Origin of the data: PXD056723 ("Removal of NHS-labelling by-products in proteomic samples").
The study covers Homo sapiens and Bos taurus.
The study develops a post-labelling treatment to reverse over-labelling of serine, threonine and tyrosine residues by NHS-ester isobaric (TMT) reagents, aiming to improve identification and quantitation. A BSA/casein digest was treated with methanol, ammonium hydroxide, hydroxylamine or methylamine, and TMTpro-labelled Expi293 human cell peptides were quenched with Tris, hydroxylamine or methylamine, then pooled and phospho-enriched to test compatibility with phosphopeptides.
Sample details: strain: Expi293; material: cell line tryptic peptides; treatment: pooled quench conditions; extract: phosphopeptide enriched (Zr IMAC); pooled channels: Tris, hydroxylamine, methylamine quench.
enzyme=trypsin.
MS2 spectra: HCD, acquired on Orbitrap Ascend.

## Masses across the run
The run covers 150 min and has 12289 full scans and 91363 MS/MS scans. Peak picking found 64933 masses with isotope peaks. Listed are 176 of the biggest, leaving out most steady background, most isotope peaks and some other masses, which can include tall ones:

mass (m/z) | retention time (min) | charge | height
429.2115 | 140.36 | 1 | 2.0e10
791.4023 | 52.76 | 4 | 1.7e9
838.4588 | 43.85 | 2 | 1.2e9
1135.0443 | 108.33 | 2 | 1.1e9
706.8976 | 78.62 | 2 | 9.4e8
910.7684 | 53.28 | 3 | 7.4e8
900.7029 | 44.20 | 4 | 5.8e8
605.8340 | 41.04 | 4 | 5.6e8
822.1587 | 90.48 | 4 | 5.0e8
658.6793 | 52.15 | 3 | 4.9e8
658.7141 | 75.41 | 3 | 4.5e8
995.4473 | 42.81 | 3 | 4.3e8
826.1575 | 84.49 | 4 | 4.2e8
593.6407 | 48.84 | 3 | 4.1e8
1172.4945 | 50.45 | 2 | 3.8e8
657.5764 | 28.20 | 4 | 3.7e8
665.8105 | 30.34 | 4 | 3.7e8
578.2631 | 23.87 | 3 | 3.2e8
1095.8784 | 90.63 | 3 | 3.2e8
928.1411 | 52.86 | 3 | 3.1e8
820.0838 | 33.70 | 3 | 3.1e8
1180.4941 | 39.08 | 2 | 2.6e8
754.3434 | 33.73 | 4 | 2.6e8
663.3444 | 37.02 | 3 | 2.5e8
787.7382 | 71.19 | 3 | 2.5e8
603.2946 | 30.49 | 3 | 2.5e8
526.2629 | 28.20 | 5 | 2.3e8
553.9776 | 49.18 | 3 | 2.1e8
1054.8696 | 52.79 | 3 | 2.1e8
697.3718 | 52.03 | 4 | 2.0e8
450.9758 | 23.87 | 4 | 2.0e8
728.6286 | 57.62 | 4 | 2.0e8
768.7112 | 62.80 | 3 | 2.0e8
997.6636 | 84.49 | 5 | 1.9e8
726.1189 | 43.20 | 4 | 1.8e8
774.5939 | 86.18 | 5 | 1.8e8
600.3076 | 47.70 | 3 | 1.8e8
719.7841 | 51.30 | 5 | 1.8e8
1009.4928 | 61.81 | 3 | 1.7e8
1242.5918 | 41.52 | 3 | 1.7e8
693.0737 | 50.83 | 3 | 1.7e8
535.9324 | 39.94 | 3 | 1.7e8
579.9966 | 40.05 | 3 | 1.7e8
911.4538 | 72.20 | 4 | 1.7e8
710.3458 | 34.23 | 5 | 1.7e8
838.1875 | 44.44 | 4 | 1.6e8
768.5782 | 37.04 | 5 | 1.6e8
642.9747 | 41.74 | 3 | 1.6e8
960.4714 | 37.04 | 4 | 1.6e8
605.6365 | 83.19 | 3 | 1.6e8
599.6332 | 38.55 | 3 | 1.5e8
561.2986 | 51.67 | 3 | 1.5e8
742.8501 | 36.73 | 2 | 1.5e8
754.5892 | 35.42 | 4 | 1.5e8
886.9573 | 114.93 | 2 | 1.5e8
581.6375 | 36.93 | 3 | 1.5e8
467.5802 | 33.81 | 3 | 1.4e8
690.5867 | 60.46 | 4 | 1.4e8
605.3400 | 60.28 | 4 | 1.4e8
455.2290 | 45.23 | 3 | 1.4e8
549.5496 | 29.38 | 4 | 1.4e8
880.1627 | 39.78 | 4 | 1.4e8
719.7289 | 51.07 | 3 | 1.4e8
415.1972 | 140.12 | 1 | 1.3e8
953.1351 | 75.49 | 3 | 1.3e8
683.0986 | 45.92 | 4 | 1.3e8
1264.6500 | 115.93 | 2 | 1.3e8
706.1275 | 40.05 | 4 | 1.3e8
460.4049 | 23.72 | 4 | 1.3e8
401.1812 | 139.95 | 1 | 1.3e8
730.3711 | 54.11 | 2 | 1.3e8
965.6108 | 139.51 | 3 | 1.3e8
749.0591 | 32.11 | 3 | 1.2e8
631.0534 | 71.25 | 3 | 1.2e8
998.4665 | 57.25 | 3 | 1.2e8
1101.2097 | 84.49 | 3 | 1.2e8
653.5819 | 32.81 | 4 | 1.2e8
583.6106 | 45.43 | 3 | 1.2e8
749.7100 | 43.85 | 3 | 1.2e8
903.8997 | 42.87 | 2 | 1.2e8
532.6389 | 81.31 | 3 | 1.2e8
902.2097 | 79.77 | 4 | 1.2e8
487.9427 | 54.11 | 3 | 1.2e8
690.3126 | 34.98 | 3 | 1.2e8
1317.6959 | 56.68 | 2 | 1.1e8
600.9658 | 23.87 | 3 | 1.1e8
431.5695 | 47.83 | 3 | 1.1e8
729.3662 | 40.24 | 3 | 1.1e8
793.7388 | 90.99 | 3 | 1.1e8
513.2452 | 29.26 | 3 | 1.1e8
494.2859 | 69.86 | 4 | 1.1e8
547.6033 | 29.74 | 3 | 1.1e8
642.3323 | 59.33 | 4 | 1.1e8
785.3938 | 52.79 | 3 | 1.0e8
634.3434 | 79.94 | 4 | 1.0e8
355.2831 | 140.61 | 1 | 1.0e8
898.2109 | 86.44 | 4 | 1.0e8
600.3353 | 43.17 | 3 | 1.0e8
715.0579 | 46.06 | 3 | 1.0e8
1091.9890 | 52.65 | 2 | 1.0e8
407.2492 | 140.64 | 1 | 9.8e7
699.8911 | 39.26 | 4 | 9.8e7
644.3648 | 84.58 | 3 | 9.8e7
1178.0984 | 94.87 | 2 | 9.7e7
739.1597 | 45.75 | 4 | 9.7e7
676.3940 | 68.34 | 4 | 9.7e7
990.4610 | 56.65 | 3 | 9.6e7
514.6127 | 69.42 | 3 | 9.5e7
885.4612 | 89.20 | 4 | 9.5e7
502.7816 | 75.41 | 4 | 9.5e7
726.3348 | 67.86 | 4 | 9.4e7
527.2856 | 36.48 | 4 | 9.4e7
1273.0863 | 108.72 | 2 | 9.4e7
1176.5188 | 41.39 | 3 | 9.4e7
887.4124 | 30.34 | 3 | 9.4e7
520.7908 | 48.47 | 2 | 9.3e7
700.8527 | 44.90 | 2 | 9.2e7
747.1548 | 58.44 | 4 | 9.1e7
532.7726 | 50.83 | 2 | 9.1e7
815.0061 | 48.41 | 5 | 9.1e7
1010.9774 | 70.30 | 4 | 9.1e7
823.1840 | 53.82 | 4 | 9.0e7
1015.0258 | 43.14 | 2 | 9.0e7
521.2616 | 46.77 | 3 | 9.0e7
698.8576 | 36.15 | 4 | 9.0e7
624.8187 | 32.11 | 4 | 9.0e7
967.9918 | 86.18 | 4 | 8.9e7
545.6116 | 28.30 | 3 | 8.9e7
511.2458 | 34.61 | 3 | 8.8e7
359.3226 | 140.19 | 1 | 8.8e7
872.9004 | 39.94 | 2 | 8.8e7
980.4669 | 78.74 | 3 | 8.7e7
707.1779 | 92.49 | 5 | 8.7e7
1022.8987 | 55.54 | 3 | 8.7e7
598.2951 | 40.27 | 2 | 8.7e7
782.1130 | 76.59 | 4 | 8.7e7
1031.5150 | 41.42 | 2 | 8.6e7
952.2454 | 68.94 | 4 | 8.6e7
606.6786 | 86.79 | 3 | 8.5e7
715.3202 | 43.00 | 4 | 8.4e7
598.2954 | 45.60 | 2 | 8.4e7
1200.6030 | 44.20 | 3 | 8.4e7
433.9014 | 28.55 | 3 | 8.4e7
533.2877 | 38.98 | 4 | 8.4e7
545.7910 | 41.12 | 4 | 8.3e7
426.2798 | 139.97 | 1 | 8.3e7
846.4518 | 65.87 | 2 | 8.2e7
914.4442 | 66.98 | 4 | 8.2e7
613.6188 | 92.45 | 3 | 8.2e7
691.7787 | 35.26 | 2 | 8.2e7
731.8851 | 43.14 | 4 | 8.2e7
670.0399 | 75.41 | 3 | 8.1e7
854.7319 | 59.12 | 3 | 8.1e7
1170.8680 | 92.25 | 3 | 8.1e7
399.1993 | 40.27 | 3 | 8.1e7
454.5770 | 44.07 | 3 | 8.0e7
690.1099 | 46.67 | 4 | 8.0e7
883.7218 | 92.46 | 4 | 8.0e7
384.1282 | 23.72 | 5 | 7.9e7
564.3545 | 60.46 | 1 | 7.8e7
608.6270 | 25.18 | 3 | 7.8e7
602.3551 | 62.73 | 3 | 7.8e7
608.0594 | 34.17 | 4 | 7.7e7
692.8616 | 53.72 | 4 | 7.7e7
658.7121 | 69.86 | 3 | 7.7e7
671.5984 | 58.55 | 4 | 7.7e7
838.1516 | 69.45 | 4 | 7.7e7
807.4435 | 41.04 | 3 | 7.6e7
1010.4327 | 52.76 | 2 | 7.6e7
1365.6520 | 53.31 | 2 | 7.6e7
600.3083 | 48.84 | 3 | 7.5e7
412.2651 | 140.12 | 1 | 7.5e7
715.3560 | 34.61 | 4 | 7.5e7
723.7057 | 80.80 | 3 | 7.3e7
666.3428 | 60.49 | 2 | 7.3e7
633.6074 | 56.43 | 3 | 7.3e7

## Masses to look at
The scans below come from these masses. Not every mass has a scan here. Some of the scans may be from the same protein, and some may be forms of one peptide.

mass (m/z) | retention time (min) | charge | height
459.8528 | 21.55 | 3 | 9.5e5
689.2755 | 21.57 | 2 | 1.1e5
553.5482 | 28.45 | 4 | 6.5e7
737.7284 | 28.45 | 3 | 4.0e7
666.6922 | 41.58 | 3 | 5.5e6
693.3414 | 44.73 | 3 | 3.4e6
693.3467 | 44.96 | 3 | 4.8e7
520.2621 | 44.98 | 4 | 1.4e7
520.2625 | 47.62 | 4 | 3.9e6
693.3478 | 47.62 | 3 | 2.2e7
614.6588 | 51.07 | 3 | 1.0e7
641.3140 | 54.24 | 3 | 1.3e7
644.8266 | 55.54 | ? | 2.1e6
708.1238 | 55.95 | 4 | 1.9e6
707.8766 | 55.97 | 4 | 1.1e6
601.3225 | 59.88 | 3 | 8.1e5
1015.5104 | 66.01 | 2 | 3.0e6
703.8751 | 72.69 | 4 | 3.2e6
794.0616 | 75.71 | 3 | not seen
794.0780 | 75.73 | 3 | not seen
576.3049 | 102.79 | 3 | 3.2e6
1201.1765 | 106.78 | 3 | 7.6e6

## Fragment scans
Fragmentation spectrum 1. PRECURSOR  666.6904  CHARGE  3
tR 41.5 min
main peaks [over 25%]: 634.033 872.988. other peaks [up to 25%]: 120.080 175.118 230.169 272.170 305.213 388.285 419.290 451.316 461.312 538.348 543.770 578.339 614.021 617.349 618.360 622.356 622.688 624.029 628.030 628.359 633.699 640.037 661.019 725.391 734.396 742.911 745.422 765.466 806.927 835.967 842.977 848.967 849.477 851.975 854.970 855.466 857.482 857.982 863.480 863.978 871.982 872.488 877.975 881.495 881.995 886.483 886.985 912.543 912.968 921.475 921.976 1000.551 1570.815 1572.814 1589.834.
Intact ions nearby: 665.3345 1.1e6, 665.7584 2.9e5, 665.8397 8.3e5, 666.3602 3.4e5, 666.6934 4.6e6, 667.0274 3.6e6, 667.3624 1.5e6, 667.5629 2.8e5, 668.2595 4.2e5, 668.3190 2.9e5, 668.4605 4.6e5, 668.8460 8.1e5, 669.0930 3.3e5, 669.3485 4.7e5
Assignments:
  451.32 y1 +K(+304.21)
  538.35 y2 +S
  765.47 y4 +NL
  912.54 y5 +F
  578.34 y7²⁺ +SR
  461.31 b1 +(+304.21)-R
  543.77 b6²⁺
  745.42 b4-H3PO4
  725.39 b10-H3PO4²⁺
  634.03 prec-H3PO4³⁺
  661.02 prec-NH3³⁺
  120.08 imm F
  305.21 cleaved tag
Plausible peptides:
1. (+304.21)-RQSS(+79.97)SRFNLSK(+304.21), probability 0.50
2. (+304.21)-RQS(+79.97)SSRFNLSK(+304.21), probability 0.45
Same sequence; the site is what is uncertain.

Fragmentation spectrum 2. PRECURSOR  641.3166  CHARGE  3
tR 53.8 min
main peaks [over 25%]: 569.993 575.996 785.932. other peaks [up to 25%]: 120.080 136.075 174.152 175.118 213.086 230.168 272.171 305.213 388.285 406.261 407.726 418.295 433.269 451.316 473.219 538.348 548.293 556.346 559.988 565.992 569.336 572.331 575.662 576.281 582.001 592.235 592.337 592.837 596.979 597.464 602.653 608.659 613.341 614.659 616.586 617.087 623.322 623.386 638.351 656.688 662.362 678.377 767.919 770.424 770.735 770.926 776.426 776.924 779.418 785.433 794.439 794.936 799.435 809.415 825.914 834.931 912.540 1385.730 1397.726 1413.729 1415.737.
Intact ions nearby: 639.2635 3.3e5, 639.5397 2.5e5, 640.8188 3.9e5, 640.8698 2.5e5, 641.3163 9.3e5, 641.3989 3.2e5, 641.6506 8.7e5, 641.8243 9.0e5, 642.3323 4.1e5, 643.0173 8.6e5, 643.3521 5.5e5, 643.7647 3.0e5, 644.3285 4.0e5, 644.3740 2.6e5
Assignments:
  451.32 y1 +K(+304.21)
  538.35 y2 +S
  912.54 y5 +FNL
  433.27 b1 +(+304.21)-Q
  569.34 y7-H3PO4²⁺
  608.66 prec-H3PO4³⁺
  120.08 imm F
  305.21 cleaved tag
Plausible peptides:
1. (+304.21)-QS(+79.97)SS(+79.97)RFNLSK(+304.21), probability 0.35
2. (+304.21)-QSS(+79.97)S(+79.97)RFNLSK(+304.21), probability 0.35
3. (+304.21)-QS(+79.97)S(+79.97)SRFNLSK(+304.21), probability 0.20
Same sequence; the site is what is uncertain.

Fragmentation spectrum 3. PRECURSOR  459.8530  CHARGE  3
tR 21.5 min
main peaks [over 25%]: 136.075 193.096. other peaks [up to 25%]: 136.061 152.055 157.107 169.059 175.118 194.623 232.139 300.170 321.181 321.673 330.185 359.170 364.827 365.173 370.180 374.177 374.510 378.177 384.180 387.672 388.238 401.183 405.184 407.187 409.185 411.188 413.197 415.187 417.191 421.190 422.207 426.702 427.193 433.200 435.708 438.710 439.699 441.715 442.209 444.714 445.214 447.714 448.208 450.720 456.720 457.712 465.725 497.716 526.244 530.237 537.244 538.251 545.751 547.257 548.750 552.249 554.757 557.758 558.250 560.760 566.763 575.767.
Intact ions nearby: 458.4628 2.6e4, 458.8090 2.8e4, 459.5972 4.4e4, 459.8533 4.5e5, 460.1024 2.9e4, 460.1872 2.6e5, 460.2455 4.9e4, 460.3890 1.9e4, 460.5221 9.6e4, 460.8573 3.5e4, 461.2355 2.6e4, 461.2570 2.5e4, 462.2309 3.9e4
Assignments:
  175.12 y1 +R
  232.14 y2 +G
  388.24 y3 +R
  194.62 y3²⁺
  330.19 y5²⁺ +RD
  157.11 y1-H2O
  321.18 y5-H2O²⁺
  321.67 y5-NH3²⁺
  422.21 y7-H3PO4²⁺
  465.73 y8-H3PO4²⁺
  547.26 y9-H3PO4²⁺
  575.77 y10-H3PO4²⁺
  169.06 b2-H2O
  427.19 prec-H3PO4³⁺
  136.08 imm Y
Plausible peptides:
1. (+42.01)-SGYSS(+79.97)DRDRGR, probability 0.85
2. (+42.01)-SGYS(+79.97)SDRDRGR, probability 0.05
Same sequence; the site is what is uncertain.

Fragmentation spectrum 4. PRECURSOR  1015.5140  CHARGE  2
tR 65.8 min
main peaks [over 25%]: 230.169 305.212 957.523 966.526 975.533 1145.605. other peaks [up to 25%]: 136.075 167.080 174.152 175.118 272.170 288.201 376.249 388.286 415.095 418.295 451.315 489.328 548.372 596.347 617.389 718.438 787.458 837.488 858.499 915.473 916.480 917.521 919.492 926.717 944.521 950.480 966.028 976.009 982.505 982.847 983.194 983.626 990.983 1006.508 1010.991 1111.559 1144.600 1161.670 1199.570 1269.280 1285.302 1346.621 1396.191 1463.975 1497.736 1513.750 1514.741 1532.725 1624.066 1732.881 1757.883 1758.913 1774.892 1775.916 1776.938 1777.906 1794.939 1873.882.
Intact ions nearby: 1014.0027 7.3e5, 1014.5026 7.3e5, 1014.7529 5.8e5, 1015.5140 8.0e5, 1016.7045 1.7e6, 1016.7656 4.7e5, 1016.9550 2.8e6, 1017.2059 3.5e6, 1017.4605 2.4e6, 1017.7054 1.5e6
Assignments:
  175.12 y1 +R
  272.17 y2 +P
  596.35 y6
  919.49 y9 +PPE
  1144.60 y11 +PQ
  376.25 b1 +(+304.21)-A
  489.33 b2 +L
  617.39 b3 +Q
  718.44 b4 +T
  1757.88 b14
  787.46 b5-H3PO4
  966.03 prec-H3PO4²⁺
  1006.51 prec-NH3²⁺
  305.21 cleaved tag
  966.53 prec-H3PO4²⁺ 13C
  1145.61 y11 13C
Plausible peptides:
1. (+304.21)-ALQTS(+79.97)PQPPEGPGLPR selected as M+1, probability 0.90

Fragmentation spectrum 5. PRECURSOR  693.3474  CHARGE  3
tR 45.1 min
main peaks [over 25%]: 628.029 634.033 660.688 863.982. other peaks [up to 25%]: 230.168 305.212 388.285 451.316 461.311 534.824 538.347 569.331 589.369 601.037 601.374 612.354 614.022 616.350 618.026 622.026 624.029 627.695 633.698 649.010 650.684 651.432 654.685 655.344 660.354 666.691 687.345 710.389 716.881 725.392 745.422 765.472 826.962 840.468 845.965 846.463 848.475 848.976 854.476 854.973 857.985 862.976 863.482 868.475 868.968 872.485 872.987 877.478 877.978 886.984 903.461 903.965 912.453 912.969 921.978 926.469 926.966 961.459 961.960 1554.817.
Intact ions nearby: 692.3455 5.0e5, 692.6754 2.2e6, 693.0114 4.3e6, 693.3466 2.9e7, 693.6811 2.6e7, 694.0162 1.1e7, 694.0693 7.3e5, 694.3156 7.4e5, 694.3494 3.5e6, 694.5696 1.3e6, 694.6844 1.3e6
Assignments:
  451.32 y1 +K(+304.21)
  538.35 y2 +S
  651.43 y3 +L
  765.47 y4 +N
  534.82 y6²⁺ +RF
  461.31 b1 +(+304.21)-R
  589.37 b2 +Q
  569.33 y7-H3PO4²⁺
  745.42 b4-H3PO4
  660.69 prec-H3PO4³⁺
  687.35 prec-H2O³⁺
  305.21 cleaved tag
Plausible peptides:
1. (+304.21)-RQSS(+79.97)S(+79.97)RFNLSK(+304.21), probability 0.50
2. (+304.21)-RQS(+79.97)SS(+79.97)RFNLSK(+304.21), probability 0.40
Same sequence; the site is what is uncertain.

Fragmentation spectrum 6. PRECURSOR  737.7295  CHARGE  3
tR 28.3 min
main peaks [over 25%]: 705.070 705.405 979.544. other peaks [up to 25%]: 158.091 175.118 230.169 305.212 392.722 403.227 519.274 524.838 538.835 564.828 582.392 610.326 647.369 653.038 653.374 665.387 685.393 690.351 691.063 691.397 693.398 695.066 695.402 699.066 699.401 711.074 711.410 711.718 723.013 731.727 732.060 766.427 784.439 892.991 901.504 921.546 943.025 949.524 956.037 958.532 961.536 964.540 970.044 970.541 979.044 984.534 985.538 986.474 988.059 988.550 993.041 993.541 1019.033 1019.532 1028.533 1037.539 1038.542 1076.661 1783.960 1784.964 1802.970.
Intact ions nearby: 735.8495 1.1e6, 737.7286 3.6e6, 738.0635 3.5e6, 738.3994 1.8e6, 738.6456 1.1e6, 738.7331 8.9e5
Assignments:
  175.12 y1 +R
  403.23 y3 +LD
  784.44 y6 +PQR
  392.72 y6²⁺
  1076.66 b5
  538.84 b5²⁺
  1019.03 b13²⁺
  158.09 y1-NH3
  766.43 y6-H2O
  1037.54 y9-H3PO4
  519.27 y9-H3PO4²⁺
  665.39 b8-H3PO4²⁺
  970.04 b13-H3PO4²⁺
  705.07 prec-H3PO4³⁺
  731.73 prec-H2O³⁺
  732.06 prec-NH3³⁺
  610.33 internal PQRLD
  305.21 cleaved tag
  705.41 prec-H3PO4³⁺ 13C
  970.54 b13-H3PO4²⁺ 13C
  1019.53 b13²⁺ 13C
  1038.54 y9-H3PO4 13C
Plausible peptides:
1. (+304.21)-K(+304.21)GPGQPSS(+79.97)PQRLDR, probability 0.80
2. (+304.21)-K(+304.21)GPGQPS(+79.97)SPQRLDR, probability 0.10
Same sequence; the site is what is uncertain.

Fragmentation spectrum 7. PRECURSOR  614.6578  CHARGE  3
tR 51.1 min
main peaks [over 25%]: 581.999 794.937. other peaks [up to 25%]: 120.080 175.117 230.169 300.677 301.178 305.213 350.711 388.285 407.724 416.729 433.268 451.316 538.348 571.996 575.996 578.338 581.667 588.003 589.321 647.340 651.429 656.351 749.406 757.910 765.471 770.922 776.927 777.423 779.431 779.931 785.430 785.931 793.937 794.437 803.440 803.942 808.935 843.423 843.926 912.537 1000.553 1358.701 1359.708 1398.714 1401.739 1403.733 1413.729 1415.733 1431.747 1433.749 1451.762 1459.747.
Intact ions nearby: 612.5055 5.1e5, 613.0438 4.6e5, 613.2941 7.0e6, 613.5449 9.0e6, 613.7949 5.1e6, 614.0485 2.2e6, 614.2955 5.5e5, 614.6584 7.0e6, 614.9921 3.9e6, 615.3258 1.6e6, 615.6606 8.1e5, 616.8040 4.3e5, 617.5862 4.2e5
Assignments:
  451.32 y1 +K(+304.21)
  538.35 y2 +S
  651.43 y3 +L
  765.47 y4 +N
  912.54 y5 +F
  578.34 y7²⁺ +SR
  433.27 b1 +(+304.21)-Q
  589.32 b3-H3PO4
  416.73 b5-H3PO4²⁺
  647.34 b9-H3PO4²⁺
  582.00 prec-H3PO4³⁺
  120.08 imm F
  305.21 cleaved tag
Plausible peptides:
1. (+304.21)-QS(+79.97)SSRFNLSK(+304.21), probability 0.50
2. (+304.21)-QSS(+79.97)SRFNLSK(+304.21), probability 0.50
Same sequence; the site is what is uncertain.

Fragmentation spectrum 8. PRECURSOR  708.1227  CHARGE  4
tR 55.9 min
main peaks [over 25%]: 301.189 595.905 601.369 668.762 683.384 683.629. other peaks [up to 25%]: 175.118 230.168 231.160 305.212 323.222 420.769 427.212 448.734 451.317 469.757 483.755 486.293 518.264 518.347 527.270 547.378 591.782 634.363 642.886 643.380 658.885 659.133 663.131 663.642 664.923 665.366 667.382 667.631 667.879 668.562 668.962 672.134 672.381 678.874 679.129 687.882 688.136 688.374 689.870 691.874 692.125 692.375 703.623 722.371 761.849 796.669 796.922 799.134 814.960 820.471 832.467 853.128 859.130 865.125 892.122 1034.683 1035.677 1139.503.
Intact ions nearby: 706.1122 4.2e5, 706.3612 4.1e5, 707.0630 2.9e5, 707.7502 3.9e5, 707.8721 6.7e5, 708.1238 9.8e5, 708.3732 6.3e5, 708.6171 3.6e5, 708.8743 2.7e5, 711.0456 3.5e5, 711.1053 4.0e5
Assignments:
  451.32 y1 +K(+304.21)
  547.38 y4²⁺ +PIK(+304.21)
  595.91 y5²⁺ +P
  814.96 y9²⁺
  231.16 b1²⁺ +(+304.21)-R
  427.21 b5²⁺
  483.76 b6²⁺ +L
  527.27 b7²⁺ +S
  601.37 b3-H3PO4
  301.19 b3-H3PO4²⁺
  518.26 b7-H2O²⁺
  591.78 b8-H2O²⁺
  683.38 prec-H3PO4⁴⁺
  691.87 prec-CH4SO⁴⁺
  703.62 prec-NH3⁴⁺
  305.21 cleaved tag
  683.63 prec-H3PO4⁴⁺ 13C
  692.13 prec-CH4SO⁴⁺ 13C
  692.38 prec-CH4SO⁴⁺ 13C2
Plausible peptides:
1. (+304.21)-RAS(+79.97)PGLSM(+15.99)PSSS(+79.97)PPIK(+304.21)K(+304.21) selected as M+1, probability 0.45
2. (+304.21)-RAS(+79.97)PGLS(+79.97)M(+15.99)PSSSPPIK(+304.21)K(+304.21) selected as M+1, probability 0.35
3. (+304.21)-RAS(+79.97)PGLSM(+15.99)PS(+79.97)SSPPIK(+304.21)K(+304.21) selected as M+1, probability 0.05
4. (+304.21)-RAS(+79.97)PGLSM(+15.99)PSS(+79.97)SPPIK(+304.21)K(+304.21) selected as M+1, probability 0.05
Same sequence; the site is what is uncertain.

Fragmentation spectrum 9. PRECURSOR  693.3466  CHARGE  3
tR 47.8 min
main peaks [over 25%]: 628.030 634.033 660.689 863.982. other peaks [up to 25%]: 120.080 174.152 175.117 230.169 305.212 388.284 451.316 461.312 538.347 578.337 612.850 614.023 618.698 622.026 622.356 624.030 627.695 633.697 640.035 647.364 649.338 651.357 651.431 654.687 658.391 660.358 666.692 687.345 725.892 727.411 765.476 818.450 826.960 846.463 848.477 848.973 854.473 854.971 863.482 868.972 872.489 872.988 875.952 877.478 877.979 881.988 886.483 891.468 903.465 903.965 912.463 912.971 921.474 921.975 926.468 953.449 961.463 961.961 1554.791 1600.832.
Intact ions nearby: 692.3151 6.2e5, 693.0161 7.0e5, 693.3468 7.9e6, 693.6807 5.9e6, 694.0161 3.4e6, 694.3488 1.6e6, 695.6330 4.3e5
Assignments:
  451.32 y1 +K(+304.21)
  538.35 y2 +S
  651.43 y3 +L
  765.48 y4 +N
  578.34 y7²⁺ +SRF
  461.31 b1 +(+304.21)-R
  612.85 y8-H3PO4²⁺
  658.39 b3-H3PO4
  660.69 prec-H3PO4³⁺
  687.35 prec-H2O³⁺
  120.08 imm F
  305.21 cleaved tag
Plausible peptides:
1. (+304.21)-RQS(+79.97)S(+79.97)SRFNLSK(+304.21), probability 0.80
2. (+304.21)-RQS(+79.97)SS(+79.97)RFNLSK(+304.21), probability 0.20
Same sequence; the site is what is uncertain.

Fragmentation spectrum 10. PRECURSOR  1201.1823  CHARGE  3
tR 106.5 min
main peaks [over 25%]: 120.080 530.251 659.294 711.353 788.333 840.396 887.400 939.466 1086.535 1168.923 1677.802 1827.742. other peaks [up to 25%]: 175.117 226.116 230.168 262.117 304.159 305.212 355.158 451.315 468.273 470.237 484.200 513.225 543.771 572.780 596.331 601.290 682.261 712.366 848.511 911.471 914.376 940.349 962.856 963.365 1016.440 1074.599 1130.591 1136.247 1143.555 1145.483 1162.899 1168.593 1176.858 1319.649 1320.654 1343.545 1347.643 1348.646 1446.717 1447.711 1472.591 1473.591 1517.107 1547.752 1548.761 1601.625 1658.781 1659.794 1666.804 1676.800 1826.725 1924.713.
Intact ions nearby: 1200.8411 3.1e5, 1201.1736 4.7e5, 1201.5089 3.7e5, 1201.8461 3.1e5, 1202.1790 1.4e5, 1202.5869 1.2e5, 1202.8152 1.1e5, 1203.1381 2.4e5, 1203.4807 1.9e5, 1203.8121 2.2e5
Assignments: none
Plausible peptides: no confident match

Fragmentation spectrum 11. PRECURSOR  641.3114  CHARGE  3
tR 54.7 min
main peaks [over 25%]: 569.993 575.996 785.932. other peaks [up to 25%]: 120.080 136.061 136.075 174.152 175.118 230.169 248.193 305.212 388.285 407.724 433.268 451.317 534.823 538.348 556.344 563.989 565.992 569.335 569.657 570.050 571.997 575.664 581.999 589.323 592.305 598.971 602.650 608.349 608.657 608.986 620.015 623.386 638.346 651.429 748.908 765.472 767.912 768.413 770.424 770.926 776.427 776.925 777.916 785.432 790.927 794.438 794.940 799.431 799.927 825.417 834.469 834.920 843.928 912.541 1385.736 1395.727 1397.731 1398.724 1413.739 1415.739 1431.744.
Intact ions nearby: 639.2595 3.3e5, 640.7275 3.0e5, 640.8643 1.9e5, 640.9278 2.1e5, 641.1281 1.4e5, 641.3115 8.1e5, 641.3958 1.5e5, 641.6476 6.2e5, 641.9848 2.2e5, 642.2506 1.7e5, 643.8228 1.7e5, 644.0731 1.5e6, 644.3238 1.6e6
Assignments:
  451.32 y1 +K(+304.21)
  538.35 y2 +S
  651.43 y3 +L
  765.47 y4 +N
  912.54 y5 +F
  534.82 y6²⁺ +R
  433.27 b1 +(+304.21)-Q
  569.34 y7-H3PO4²⁺
  589.32 b3-H3PO4
  608.66 prec-H3PO4³⁺
  120.08 imm F
  305.21 cleaved tag
  608.99 prec-H3PO4³⁺ 13C
Plausible peptides:
1. (+304.21)-QS(+79.97)SS(+79.97)RFNLSK(+304.21), probability 0.50
2. (+304.21)-QSS(+79.97)S(+79.97)RFNLSK(+304.21), probability 0.40
Same sequence; the site is what is uncertain.

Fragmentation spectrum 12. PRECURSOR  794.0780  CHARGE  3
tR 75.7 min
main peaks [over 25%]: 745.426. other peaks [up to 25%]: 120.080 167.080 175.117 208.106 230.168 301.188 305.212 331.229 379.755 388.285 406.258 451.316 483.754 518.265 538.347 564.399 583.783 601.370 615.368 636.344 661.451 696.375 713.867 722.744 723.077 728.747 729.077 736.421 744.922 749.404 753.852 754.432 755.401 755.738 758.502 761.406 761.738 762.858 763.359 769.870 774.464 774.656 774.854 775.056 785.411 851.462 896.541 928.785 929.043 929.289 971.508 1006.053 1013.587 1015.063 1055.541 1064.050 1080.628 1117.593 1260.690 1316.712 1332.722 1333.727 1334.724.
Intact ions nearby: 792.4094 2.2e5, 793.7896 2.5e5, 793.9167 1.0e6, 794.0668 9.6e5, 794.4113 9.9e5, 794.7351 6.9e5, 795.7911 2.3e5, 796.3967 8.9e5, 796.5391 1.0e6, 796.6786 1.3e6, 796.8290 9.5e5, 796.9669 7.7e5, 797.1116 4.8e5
Assignments:
  451.32 y1 +K(+304.21)
  564.40 y2 +I
  661.45 y3 +P
  331.23 y3²⁺
  758.50 y4 +P
  379.76 y4²⁺
  483.75 b6²⁺
  1316.71 y10-H3PO4
  601.37 b3-H3PO4
  301.19 b3-H3PO4²⁺
  518.27 b7-H3PO4²⁺
  583.78 b8-H3PO4²⁺
  762.86 b12-H3PO4²⁺
  761.41 prec-H3PO4³⁺
  305.21 cleaved tag
  761.74 prec-H3PO4³⁺ 13C
  763.36 b12-H3PO4²⁺ 13C
Plausible peptides:
1. (+304.21)-RAS(+79.97)PGLS(+79.97)MPSSSPPIK(+304.21), probability 0.90

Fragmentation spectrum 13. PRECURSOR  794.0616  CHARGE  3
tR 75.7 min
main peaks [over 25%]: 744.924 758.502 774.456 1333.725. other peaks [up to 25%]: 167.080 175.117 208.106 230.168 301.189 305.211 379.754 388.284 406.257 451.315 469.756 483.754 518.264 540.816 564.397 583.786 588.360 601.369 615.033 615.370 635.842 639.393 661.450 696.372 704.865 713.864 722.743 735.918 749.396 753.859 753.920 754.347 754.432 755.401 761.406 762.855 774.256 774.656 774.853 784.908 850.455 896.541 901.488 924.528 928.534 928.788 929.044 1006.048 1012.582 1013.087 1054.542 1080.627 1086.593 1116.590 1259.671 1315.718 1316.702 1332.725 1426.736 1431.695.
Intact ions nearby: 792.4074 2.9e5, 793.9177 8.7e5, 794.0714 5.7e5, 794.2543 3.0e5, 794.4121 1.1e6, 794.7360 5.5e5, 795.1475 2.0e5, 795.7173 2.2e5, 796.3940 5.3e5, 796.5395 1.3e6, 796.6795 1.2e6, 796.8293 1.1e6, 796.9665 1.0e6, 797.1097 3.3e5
Assignments:
  451.32 y1 +K(+304.21)
  564.40 y2 +I
  661.45 y3 +P
  758.50 y4 +P
  379.75 y4²⁺
  483.75 b6²⁺
  1316.70 y10-H3PO4
  601.37 b3-H3PO4
  301.19 b3-H3PO4²⁺
  518.26 b7-H3PO4²⁺
  583.79 b8-H3PO4²⁺
  762.86 b12-H3PO4²⁺
  761.41 prec-H3PO4³⁺
  305.21 cleaved tag
Plausible peptides:
1. (+304.21)-RAS(+79.97)PGLS(+79.97)MPSSSPPIK(+304.21), probability 0.45
2. (+304.21)-RAS(+79.97)PGLSMPSSS(+79.97)PPIK(+304.21), probability 0.45
3. (+304.21)-RAS(+79.97)PGLSMPSS(+79.97)SPPIK(+304.21), probability 0.05
Same sequence; the site is what is uncertain.

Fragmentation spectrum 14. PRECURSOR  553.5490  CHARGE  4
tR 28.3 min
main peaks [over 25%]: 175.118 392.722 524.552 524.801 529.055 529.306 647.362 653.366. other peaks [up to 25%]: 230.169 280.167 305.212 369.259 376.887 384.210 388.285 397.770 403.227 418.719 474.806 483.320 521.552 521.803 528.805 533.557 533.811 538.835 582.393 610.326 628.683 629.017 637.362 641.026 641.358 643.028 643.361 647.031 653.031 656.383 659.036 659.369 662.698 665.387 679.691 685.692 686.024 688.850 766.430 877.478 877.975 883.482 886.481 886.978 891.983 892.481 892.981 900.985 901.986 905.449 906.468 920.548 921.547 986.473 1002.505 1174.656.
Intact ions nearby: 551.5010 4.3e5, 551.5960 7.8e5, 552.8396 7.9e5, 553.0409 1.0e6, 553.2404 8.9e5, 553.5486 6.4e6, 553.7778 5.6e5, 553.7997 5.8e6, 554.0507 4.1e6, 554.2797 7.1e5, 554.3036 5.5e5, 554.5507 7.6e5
Assignments:
  175.12 y1 +R
  403.23 y3 +LD
  280.17 y4²⁺ +R
  392.72 y6²⁺ +PQ
  369.26 b1²⁺ +(+304.21)-K(+304.21)
  397.77 b2²⁺ +G
  474.81 b4²⁺ +PG
  538.84 b5²⁺ +Q
  679.69 b13³⁺
  766.43 y6-H2O
  384.21 y6-NH3²⁺
  688.85 y13-H3PO4²⁺
  665.39 b8-H3PO4²⁺
  529.06 prec-H3PO4⁴⁺
  610.33 internal PQRLD
  305.21 cleaved tag
  529.31 prec-H3PO4⁴⁺ 13C
Plausible peptides:
1. (+304.21)-K(+304.21)GPGQPSS(+79.97)PQRLDR, probability 0.80
2. (+304.21)-K(+304.21)GPGQPS(+79.97)SPQRLDR, probability 0.15
Same sequence; the site is what is uncertain.

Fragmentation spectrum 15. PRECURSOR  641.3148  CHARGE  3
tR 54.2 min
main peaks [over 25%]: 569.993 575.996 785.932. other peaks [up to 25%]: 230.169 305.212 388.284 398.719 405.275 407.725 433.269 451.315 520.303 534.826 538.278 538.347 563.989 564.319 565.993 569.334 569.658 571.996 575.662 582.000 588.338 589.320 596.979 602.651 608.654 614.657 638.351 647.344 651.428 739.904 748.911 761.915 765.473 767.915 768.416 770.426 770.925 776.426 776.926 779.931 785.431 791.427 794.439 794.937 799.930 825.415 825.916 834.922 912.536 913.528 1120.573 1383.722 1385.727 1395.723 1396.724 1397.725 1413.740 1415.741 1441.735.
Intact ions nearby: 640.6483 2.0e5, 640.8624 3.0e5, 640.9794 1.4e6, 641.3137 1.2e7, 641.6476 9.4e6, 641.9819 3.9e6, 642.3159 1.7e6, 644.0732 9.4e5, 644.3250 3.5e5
Assignments:
  451.32 y1 +K(+304.21)
  538.35 y2 +S
  651.43 y3 +L
  765.47 y4 +N
  912.54 y5 +F
  534.83 y6²⁺ +R
  433.27 b1 +(+304.21)-Q
  520.30 b2 +S
  569.33 y7-H3PO4²⁺
  589.32 b3-H3PO4
  405.28 a1
  608.65 prec-H3PO4³⁺
  305.21 cleaved tag
Plausible peptides:
1. (+304.21)-QSS(+79.97)S(+79.97)RFNLSK(+304.21), probability 0.85
2. anything else, probability 0.15

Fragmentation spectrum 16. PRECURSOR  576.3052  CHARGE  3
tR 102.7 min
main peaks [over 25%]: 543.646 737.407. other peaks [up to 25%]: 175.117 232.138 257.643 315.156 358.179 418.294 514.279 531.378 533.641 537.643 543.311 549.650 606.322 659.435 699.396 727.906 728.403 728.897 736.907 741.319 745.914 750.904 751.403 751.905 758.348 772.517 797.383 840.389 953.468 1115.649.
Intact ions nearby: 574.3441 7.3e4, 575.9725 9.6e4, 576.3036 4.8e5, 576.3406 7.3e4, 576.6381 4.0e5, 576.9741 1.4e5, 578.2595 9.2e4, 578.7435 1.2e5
Assignments:
  175.12 y1 +R
  232.14 y2 +G
  418.29 b1 +(+304.21)-L
  531.38 b2 +L
  659.44 b3 +Q
  772.52 b4 +L
  1115.65 b7 +VED
  358.18 y4-H3PO4
  514.28 y5-H3PO4
  257.64 y5-H3PO4²⁺
  315.16 y6-H3PO4²⁺
  758.35 y7-H3PO4
  606.32 y11-H3PO4²⁺
  699.40 b10-H3PO4²⁺
  727.91 b11-H3PO4²⁺
  543.65 prec-H3PO4³⁺
Plausible peptides:
1. (+304.21)-LLQLVEDRGS(+79.97)GR, probability 0.99

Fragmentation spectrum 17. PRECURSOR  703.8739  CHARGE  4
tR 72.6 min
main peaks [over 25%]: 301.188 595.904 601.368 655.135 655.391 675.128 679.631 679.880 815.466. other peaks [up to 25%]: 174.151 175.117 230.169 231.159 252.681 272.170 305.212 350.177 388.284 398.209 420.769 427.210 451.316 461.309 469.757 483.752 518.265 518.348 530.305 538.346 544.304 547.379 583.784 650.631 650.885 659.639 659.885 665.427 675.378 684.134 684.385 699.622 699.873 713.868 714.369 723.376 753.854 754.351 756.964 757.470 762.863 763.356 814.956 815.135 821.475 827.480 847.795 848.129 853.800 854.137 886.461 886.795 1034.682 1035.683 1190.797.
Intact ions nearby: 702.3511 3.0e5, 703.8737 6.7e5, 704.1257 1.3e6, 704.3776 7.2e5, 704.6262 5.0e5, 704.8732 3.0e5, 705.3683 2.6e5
Assignments:
  451.32 y1 +K(+304.21)
  547.38 y4²⁺ +PIK(+304.21)
  1190.80 y5 +P
  595.90 y5²⁺
  461.31 b1 +(+304.21)-R
  231.16 b1²⁺
  350.18 b3²⁺ +AS(+79.97)
  427.21 b5²⁺ +PG
  483.75 b6²⁺ +L
  601.37 b3-H3PO4
  301.19 b3-H3PO4²⁺
  518.27 b7-H3PO4²⁺
  583.78 b8-H3PO4²⁺
  762.86 b12-H3PO4²⁺
  699.62 prec-NH3⁴⁺
  305.21 cleaved tag
  699.87 prec-NH3⁴⁺ 13C
Plausible peptides:
1. (+304.21)-RAS(+79.97)PGLS(+79.97)MPSSSPPIK(+304.21)K(+304.21), probability 0.90
2. (+304.21)-RAS(+79.97)PGLSMPSSS(+79.97)PPIK(+304.21)K(+304.21), probability 0.05
Same sequence; the site is what is uncertain.

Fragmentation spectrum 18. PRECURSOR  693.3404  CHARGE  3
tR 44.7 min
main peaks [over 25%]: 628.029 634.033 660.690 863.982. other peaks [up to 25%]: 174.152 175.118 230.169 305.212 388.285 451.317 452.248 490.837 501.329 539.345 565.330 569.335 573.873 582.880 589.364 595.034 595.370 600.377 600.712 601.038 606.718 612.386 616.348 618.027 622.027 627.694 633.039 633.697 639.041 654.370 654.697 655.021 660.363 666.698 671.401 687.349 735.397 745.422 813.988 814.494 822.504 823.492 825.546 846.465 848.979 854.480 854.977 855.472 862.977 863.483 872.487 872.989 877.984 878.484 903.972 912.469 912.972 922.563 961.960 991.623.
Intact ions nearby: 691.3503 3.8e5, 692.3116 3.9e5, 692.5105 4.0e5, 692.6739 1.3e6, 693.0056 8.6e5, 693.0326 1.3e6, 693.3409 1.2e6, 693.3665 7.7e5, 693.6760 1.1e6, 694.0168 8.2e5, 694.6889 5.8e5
Assignments:
  451.32 y1 +K(+304.21)
  589.36 b2 +(+304.21)-RQ
  569.34 y7-H3PO4²⁺
  745.42 b4-H3PO4
  660.69 prec-H3PO4³⁺
  687.35 prec-H2O³⁺
  305.21 cleaved tag
Plausible peptides:
1. (+304.21)-RQSS(+79.97)S(+79.97)RFNLSK(+304.21), probability 0.30
2. (+304.21)-RQS(+79.97)SS(+79.97)RFNLSK(+304.21), probability 0.20
3. (+304.21)-RQSS(+79.97)SRFNLS(+79.97)K(+304.21), probability 0.15
4. (+304.21)-RQS(+79.97)SSRFNLS(+79.97)K(+304.21), probability 0.10
5. anything else, probability 0.25
Same sequence; the site is what is uncertain.

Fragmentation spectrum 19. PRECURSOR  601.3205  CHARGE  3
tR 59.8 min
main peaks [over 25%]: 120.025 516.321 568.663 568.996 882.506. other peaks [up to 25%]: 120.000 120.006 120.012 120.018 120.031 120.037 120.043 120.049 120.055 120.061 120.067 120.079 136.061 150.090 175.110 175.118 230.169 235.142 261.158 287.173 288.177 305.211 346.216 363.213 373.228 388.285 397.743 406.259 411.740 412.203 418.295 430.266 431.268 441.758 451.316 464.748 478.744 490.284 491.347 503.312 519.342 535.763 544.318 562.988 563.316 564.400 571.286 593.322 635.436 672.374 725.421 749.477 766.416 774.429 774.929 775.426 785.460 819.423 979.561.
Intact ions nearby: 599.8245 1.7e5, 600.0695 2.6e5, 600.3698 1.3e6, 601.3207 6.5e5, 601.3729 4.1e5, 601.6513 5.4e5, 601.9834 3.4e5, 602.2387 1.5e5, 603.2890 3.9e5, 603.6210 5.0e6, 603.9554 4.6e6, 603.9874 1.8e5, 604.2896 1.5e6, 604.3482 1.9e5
Assignments:
  175.12 y1 +R
  544.32 y4 +LQQ
  672.37 y5 +Q
  785.46 y6 +L
  882.51 y7 +P
  441.76 y7²⁺
  979.56 y8 +P
  490.28 y8²⁺
  406.26 b1 +(+304.21)-T
  519.34 b2 +L
  412.20 b4²⁺ +HS(+79.97)
  593.32 y10-H3PO4²⁺
  725.42 b4-H3PO4
  363.21 b4-H3PO4²⁺
  411.74 b5-H3PO4²⁺
  491.35 a2
  568.66 prec-H3PO4³⁺
  305.21 cleaved tag
Plausible peptides:
1. (+304.21)-TLHS(+79.97)PPLQLQQR, probability 0.99

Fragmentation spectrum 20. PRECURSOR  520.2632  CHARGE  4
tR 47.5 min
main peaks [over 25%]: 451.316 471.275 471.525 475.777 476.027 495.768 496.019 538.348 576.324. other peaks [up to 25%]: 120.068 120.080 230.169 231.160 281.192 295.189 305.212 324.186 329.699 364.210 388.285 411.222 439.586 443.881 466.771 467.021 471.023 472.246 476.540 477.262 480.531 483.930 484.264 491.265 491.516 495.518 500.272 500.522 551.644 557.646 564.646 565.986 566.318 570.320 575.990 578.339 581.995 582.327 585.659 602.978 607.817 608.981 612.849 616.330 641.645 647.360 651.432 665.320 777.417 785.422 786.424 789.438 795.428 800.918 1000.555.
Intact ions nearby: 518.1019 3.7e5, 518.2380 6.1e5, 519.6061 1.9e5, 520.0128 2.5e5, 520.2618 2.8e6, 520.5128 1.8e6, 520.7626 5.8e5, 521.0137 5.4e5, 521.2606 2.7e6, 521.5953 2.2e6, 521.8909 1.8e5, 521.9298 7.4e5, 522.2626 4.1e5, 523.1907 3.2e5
Compared with scan 15, this peptide measures about 156.10 Da heavier. Recurring here: scan 15's y1, y2 and y3.
Assignments:
  451.32 y1 +K(+304.21)
  538.35 y2 +S
  651.43 y3 +L
  578.34 y7²⁺
  231.16 b1²⁺ +(+304.21)-R
  295.19 b2²⁺ +Q
  476.54 b8³⁺
  612.85 y8-H3PO4²⁺
  329.70 b3-H3PO4²⁺
  665.32 b8-H3PO4²⁺
  495.77 prec-H3PO4⁴⁺
  120.08 imm F
  305.21 cleaved tag
  496.02 prec-H3PO4⁴⁺ 13C
Plausible peptides:
1. (+304.21)-RQS(+79.97)S(+79.97)SRFNLSK(+304.21), probability 0.75
2. (+304.21)-RQS(+79.97)SS(+79.97)RFNLSK(+304.21), probability 0.25
Same sequence; the site is what is uncertain.

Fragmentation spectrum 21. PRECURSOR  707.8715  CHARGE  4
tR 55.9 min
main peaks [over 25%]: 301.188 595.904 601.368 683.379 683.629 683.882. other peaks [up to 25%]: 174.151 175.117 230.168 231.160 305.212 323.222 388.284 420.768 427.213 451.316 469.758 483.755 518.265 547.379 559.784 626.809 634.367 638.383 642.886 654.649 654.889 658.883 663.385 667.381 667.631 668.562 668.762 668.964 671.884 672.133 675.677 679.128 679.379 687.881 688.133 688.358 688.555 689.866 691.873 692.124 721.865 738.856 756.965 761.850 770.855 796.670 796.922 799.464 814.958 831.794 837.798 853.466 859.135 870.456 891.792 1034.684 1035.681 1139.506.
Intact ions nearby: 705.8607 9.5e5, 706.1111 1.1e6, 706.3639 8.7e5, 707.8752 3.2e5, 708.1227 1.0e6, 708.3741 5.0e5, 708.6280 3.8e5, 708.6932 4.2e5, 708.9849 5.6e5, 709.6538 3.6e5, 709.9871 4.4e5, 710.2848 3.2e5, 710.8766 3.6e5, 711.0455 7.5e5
Assignments:
  451.32 y1 +K(+304.21)
  547.38 y4²⁺ +PIK(+304.21)
  595.90 y5²⁺ +P
  814.96 y9²⁺
  231.16 b1²⁺ +(+304.21)-R
  427.21 b5²⁺
  483.76 b6²⁺ +L
  601.37 b3-H3PO4
  301.19 b3-H3PO4²⁺
  518.27 b7-H2O²⁺
  770.86 b12-H3PO4²⁺
  683.38 prec-H3PO4⁴⁺
  691.87 prec-CH4SO⁴⁺
  305.21 cleaved tag
  683.63 prec-H3PO4⁴⁺ 13C
  683.88 prec-H3PO4⁴⁺ 13C2
  692.12 prec-CH4SO⁴⁺ 13C
Plausible peptides:
1. (+304.21)-RAS(+79.97)PGLSM(+15.99)PSSS(+79.97)PPIK(+304.21)K(+304.21), probability 0.45
2. (+304.21)-RAS(+79.97)PGLS(+79.97)M(+15.99)PSSSPPIK(+304.21)K(+304.21), probability 0.40
3. (+304.21)-RAS(+79.97)PGLSM(+15.99)PS(+79.97)SSPPIK(+304.21)K(+304.21), probability 0.05
4. (+304.21)-RAS(+79.97)PGLSM(+15.99)PSS(+79.97)SPPIK(+304.21)K(+304.21), probability 0.05
Same sequence; the site is what is uncertain.

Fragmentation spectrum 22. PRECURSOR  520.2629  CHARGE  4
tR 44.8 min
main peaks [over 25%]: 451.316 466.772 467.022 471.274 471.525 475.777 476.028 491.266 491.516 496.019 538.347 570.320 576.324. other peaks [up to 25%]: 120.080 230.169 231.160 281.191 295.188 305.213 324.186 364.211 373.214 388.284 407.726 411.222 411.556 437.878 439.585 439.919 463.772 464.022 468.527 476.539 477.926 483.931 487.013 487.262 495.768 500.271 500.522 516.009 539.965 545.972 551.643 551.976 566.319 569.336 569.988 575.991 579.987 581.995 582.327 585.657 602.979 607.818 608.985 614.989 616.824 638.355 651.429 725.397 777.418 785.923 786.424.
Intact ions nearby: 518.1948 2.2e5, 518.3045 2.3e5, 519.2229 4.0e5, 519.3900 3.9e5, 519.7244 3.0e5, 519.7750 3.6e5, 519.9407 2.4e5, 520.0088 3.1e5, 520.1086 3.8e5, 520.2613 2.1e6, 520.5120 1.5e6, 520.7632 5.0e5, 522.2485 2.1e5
Against scan 15, the neutral mass is about 156.10 Da heavier. Shared peaks include scan 15's y1, y2 and y3.
Assignments:
  451.32 y1 +K(+304.21)
  538.35 y2 +S
  651.43 y3 +L
  231.16 b1²⁺ +(+304.21)-R
  295.19 b2²⁺ +Q
  476.54 b8³⁺
  569.34 y7-H3PO4²⁺
  373.21 b4-H3PO4²⁺
  495.77 prec-H3PO4⁴⁺
  516.01 prec-NH3⁴⁺
  120.08 imm F
  305.21 cleaved tag
  496.02 prec-H3PO4⁴⁺ 13C
Plausible peptides:
1. (+304.21)-RQSS(+79.97)S(+79.97)RFNLSK(+304.21), probability 0.75
2. (+304.21)-RQS(+79.97)SS(+79.97)RFNLSK(+304.21), probability 0.20
Same sequence; the site is what is uncertain.

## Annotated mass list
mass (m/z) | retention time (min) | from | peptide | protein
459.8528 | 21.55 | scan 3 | (+42.01)-SGYSS(+79.97)DRDRGR (site uncertain) | DDX5
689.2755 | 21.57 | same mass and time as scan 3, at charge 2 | (+42.01)-SGYSS(+79.97)DRDRGR (site uncertain) | DDX5
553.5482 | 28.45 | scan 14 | (+304.21)-K(+304.21)GPGQPSS(+79.97)PQRLDR (site uncertain) | CD2BP2
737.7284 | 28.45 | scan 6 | (+304.21)-K(+304.21)GPGQPSS(+79.97)PQRLDR (site uncertain) | CD2BP2
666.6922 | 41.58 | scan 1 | (+304.21)-RQSS(+79.97)SRFNLSK(+304.21) (site uncertain) | PPP2R5D
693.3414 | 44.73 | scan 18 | (+304.21)-RQSS(+79.97)S(+79.97)RFNLSK(+304.21) (only a guess) | PPP2R5D, if the peptide is right
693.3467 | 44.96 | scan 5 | (+304.21)-RQSS(+79.97)S(+79.97)RFNLSK(+304.21) (site uncertain) | PPP2R5D
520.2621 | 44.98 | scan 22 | (+304.21)-RQSS(+79.97)S(+79.97)RFNLSK(+304.21) (site uncertain) | PPP2R5D
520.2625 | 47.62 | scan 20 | (+304.21)-RQS(+79.97)S(+79.97)SRFNLSK(+304.21) (site uncertain) | PPP2R5D
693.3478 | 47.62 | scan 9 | (+304.21)-RQS(+79.97)S(+79.97)SRFNLSK(+304.21) (site uncertain) | PPP2R5D
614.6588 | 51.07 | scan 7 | (+304.21)-QS(+79.97)SSRFNLSK(+304.21) (site uncertain) | PPP2R5D
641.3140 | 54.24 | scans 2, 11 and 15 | (+304.21)-QSS(+79.97)S(+79.97)RFNLSK(+304.21) | PPP2R5D
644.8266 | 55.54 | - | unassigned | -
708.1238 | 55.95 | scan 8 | (+304.21)-RAS(+79.97)PGLSM(+15.99)PSSS(+79.97)PPIK(+304.21)K(+304.21) selected as M+1 (site uncertain) | KLF3
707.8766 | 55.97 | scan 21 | (+304.21)-RAS(+79.97)PGLSM(+15.99)PSSS(+79.97)PPIK(+304.21)K(+304.21) (site uncertain) | KLF3
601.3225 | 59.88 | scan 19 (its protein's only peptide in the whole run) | (+304.21)-TLHS(+79.97)PPLQLQQR | PPIP5K1 (rests on one peptide)
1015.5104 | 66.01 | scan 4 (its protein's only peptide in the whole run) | (+304.21)-ALQTS(+79.97)PQPPEGPGLPR selected as M+1 | PPIP5K1 (rests on one peptide)
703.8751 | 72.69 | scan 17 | (+304.21)-RAS(+79.97)PGLS(+79.97)MPSSSPPIK(+304.21)K(+304.21) (site uncertain) | KLF3
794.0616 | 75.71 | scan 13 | (+304.21)-RAS(+79.97)PGLS(+79.97)MPSSSPPIK(+304.21) (site uncertain) | KLF3
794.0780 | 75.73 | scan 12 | (+304.21)-RAS(+79.97)PGLS(+79.97)MPSSSPPIK(+304.21) | KLF3
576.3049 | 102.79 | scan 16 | (+304.21)-LLQLVEDRGS(+79.97)GR | DDX5
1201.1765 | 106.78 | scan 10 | unassigned | -

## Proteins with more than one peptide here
- Scans 1, 2, 5, 7, 9, 11, 15, 20 and 22: 2 peptides of Serine/threonine-protein phosphatase 2A 56 kDa regulatory subunit delta isoform (PPP2R5D, Q14738). These scans cover residues 86-96 of its 602 residues. Scan 18 may belong here too.
- Scans 3 and 16: 2 peptides of Probable ATP-dependent RNA helicase DDX5 (DDX5, P17844). These scans cover residues 2-12 and 471-482 of its 614 residues.
- Scans 4 and 19: 2 peptides of Inositol hexakisphosphate and diphosphoinositol-pentakisphosphate kinase 1 (PPIP5K1, Q6PFW1). These scans cover residues 960-975 and 1149-1160 of its 1433 residues.
- Scans 8, 12, 13, 17 and 21: 2 peptides of Krueppel-like factor 3 (KLF3, P57682). These scans cover residues 90-106 of its 345 residues.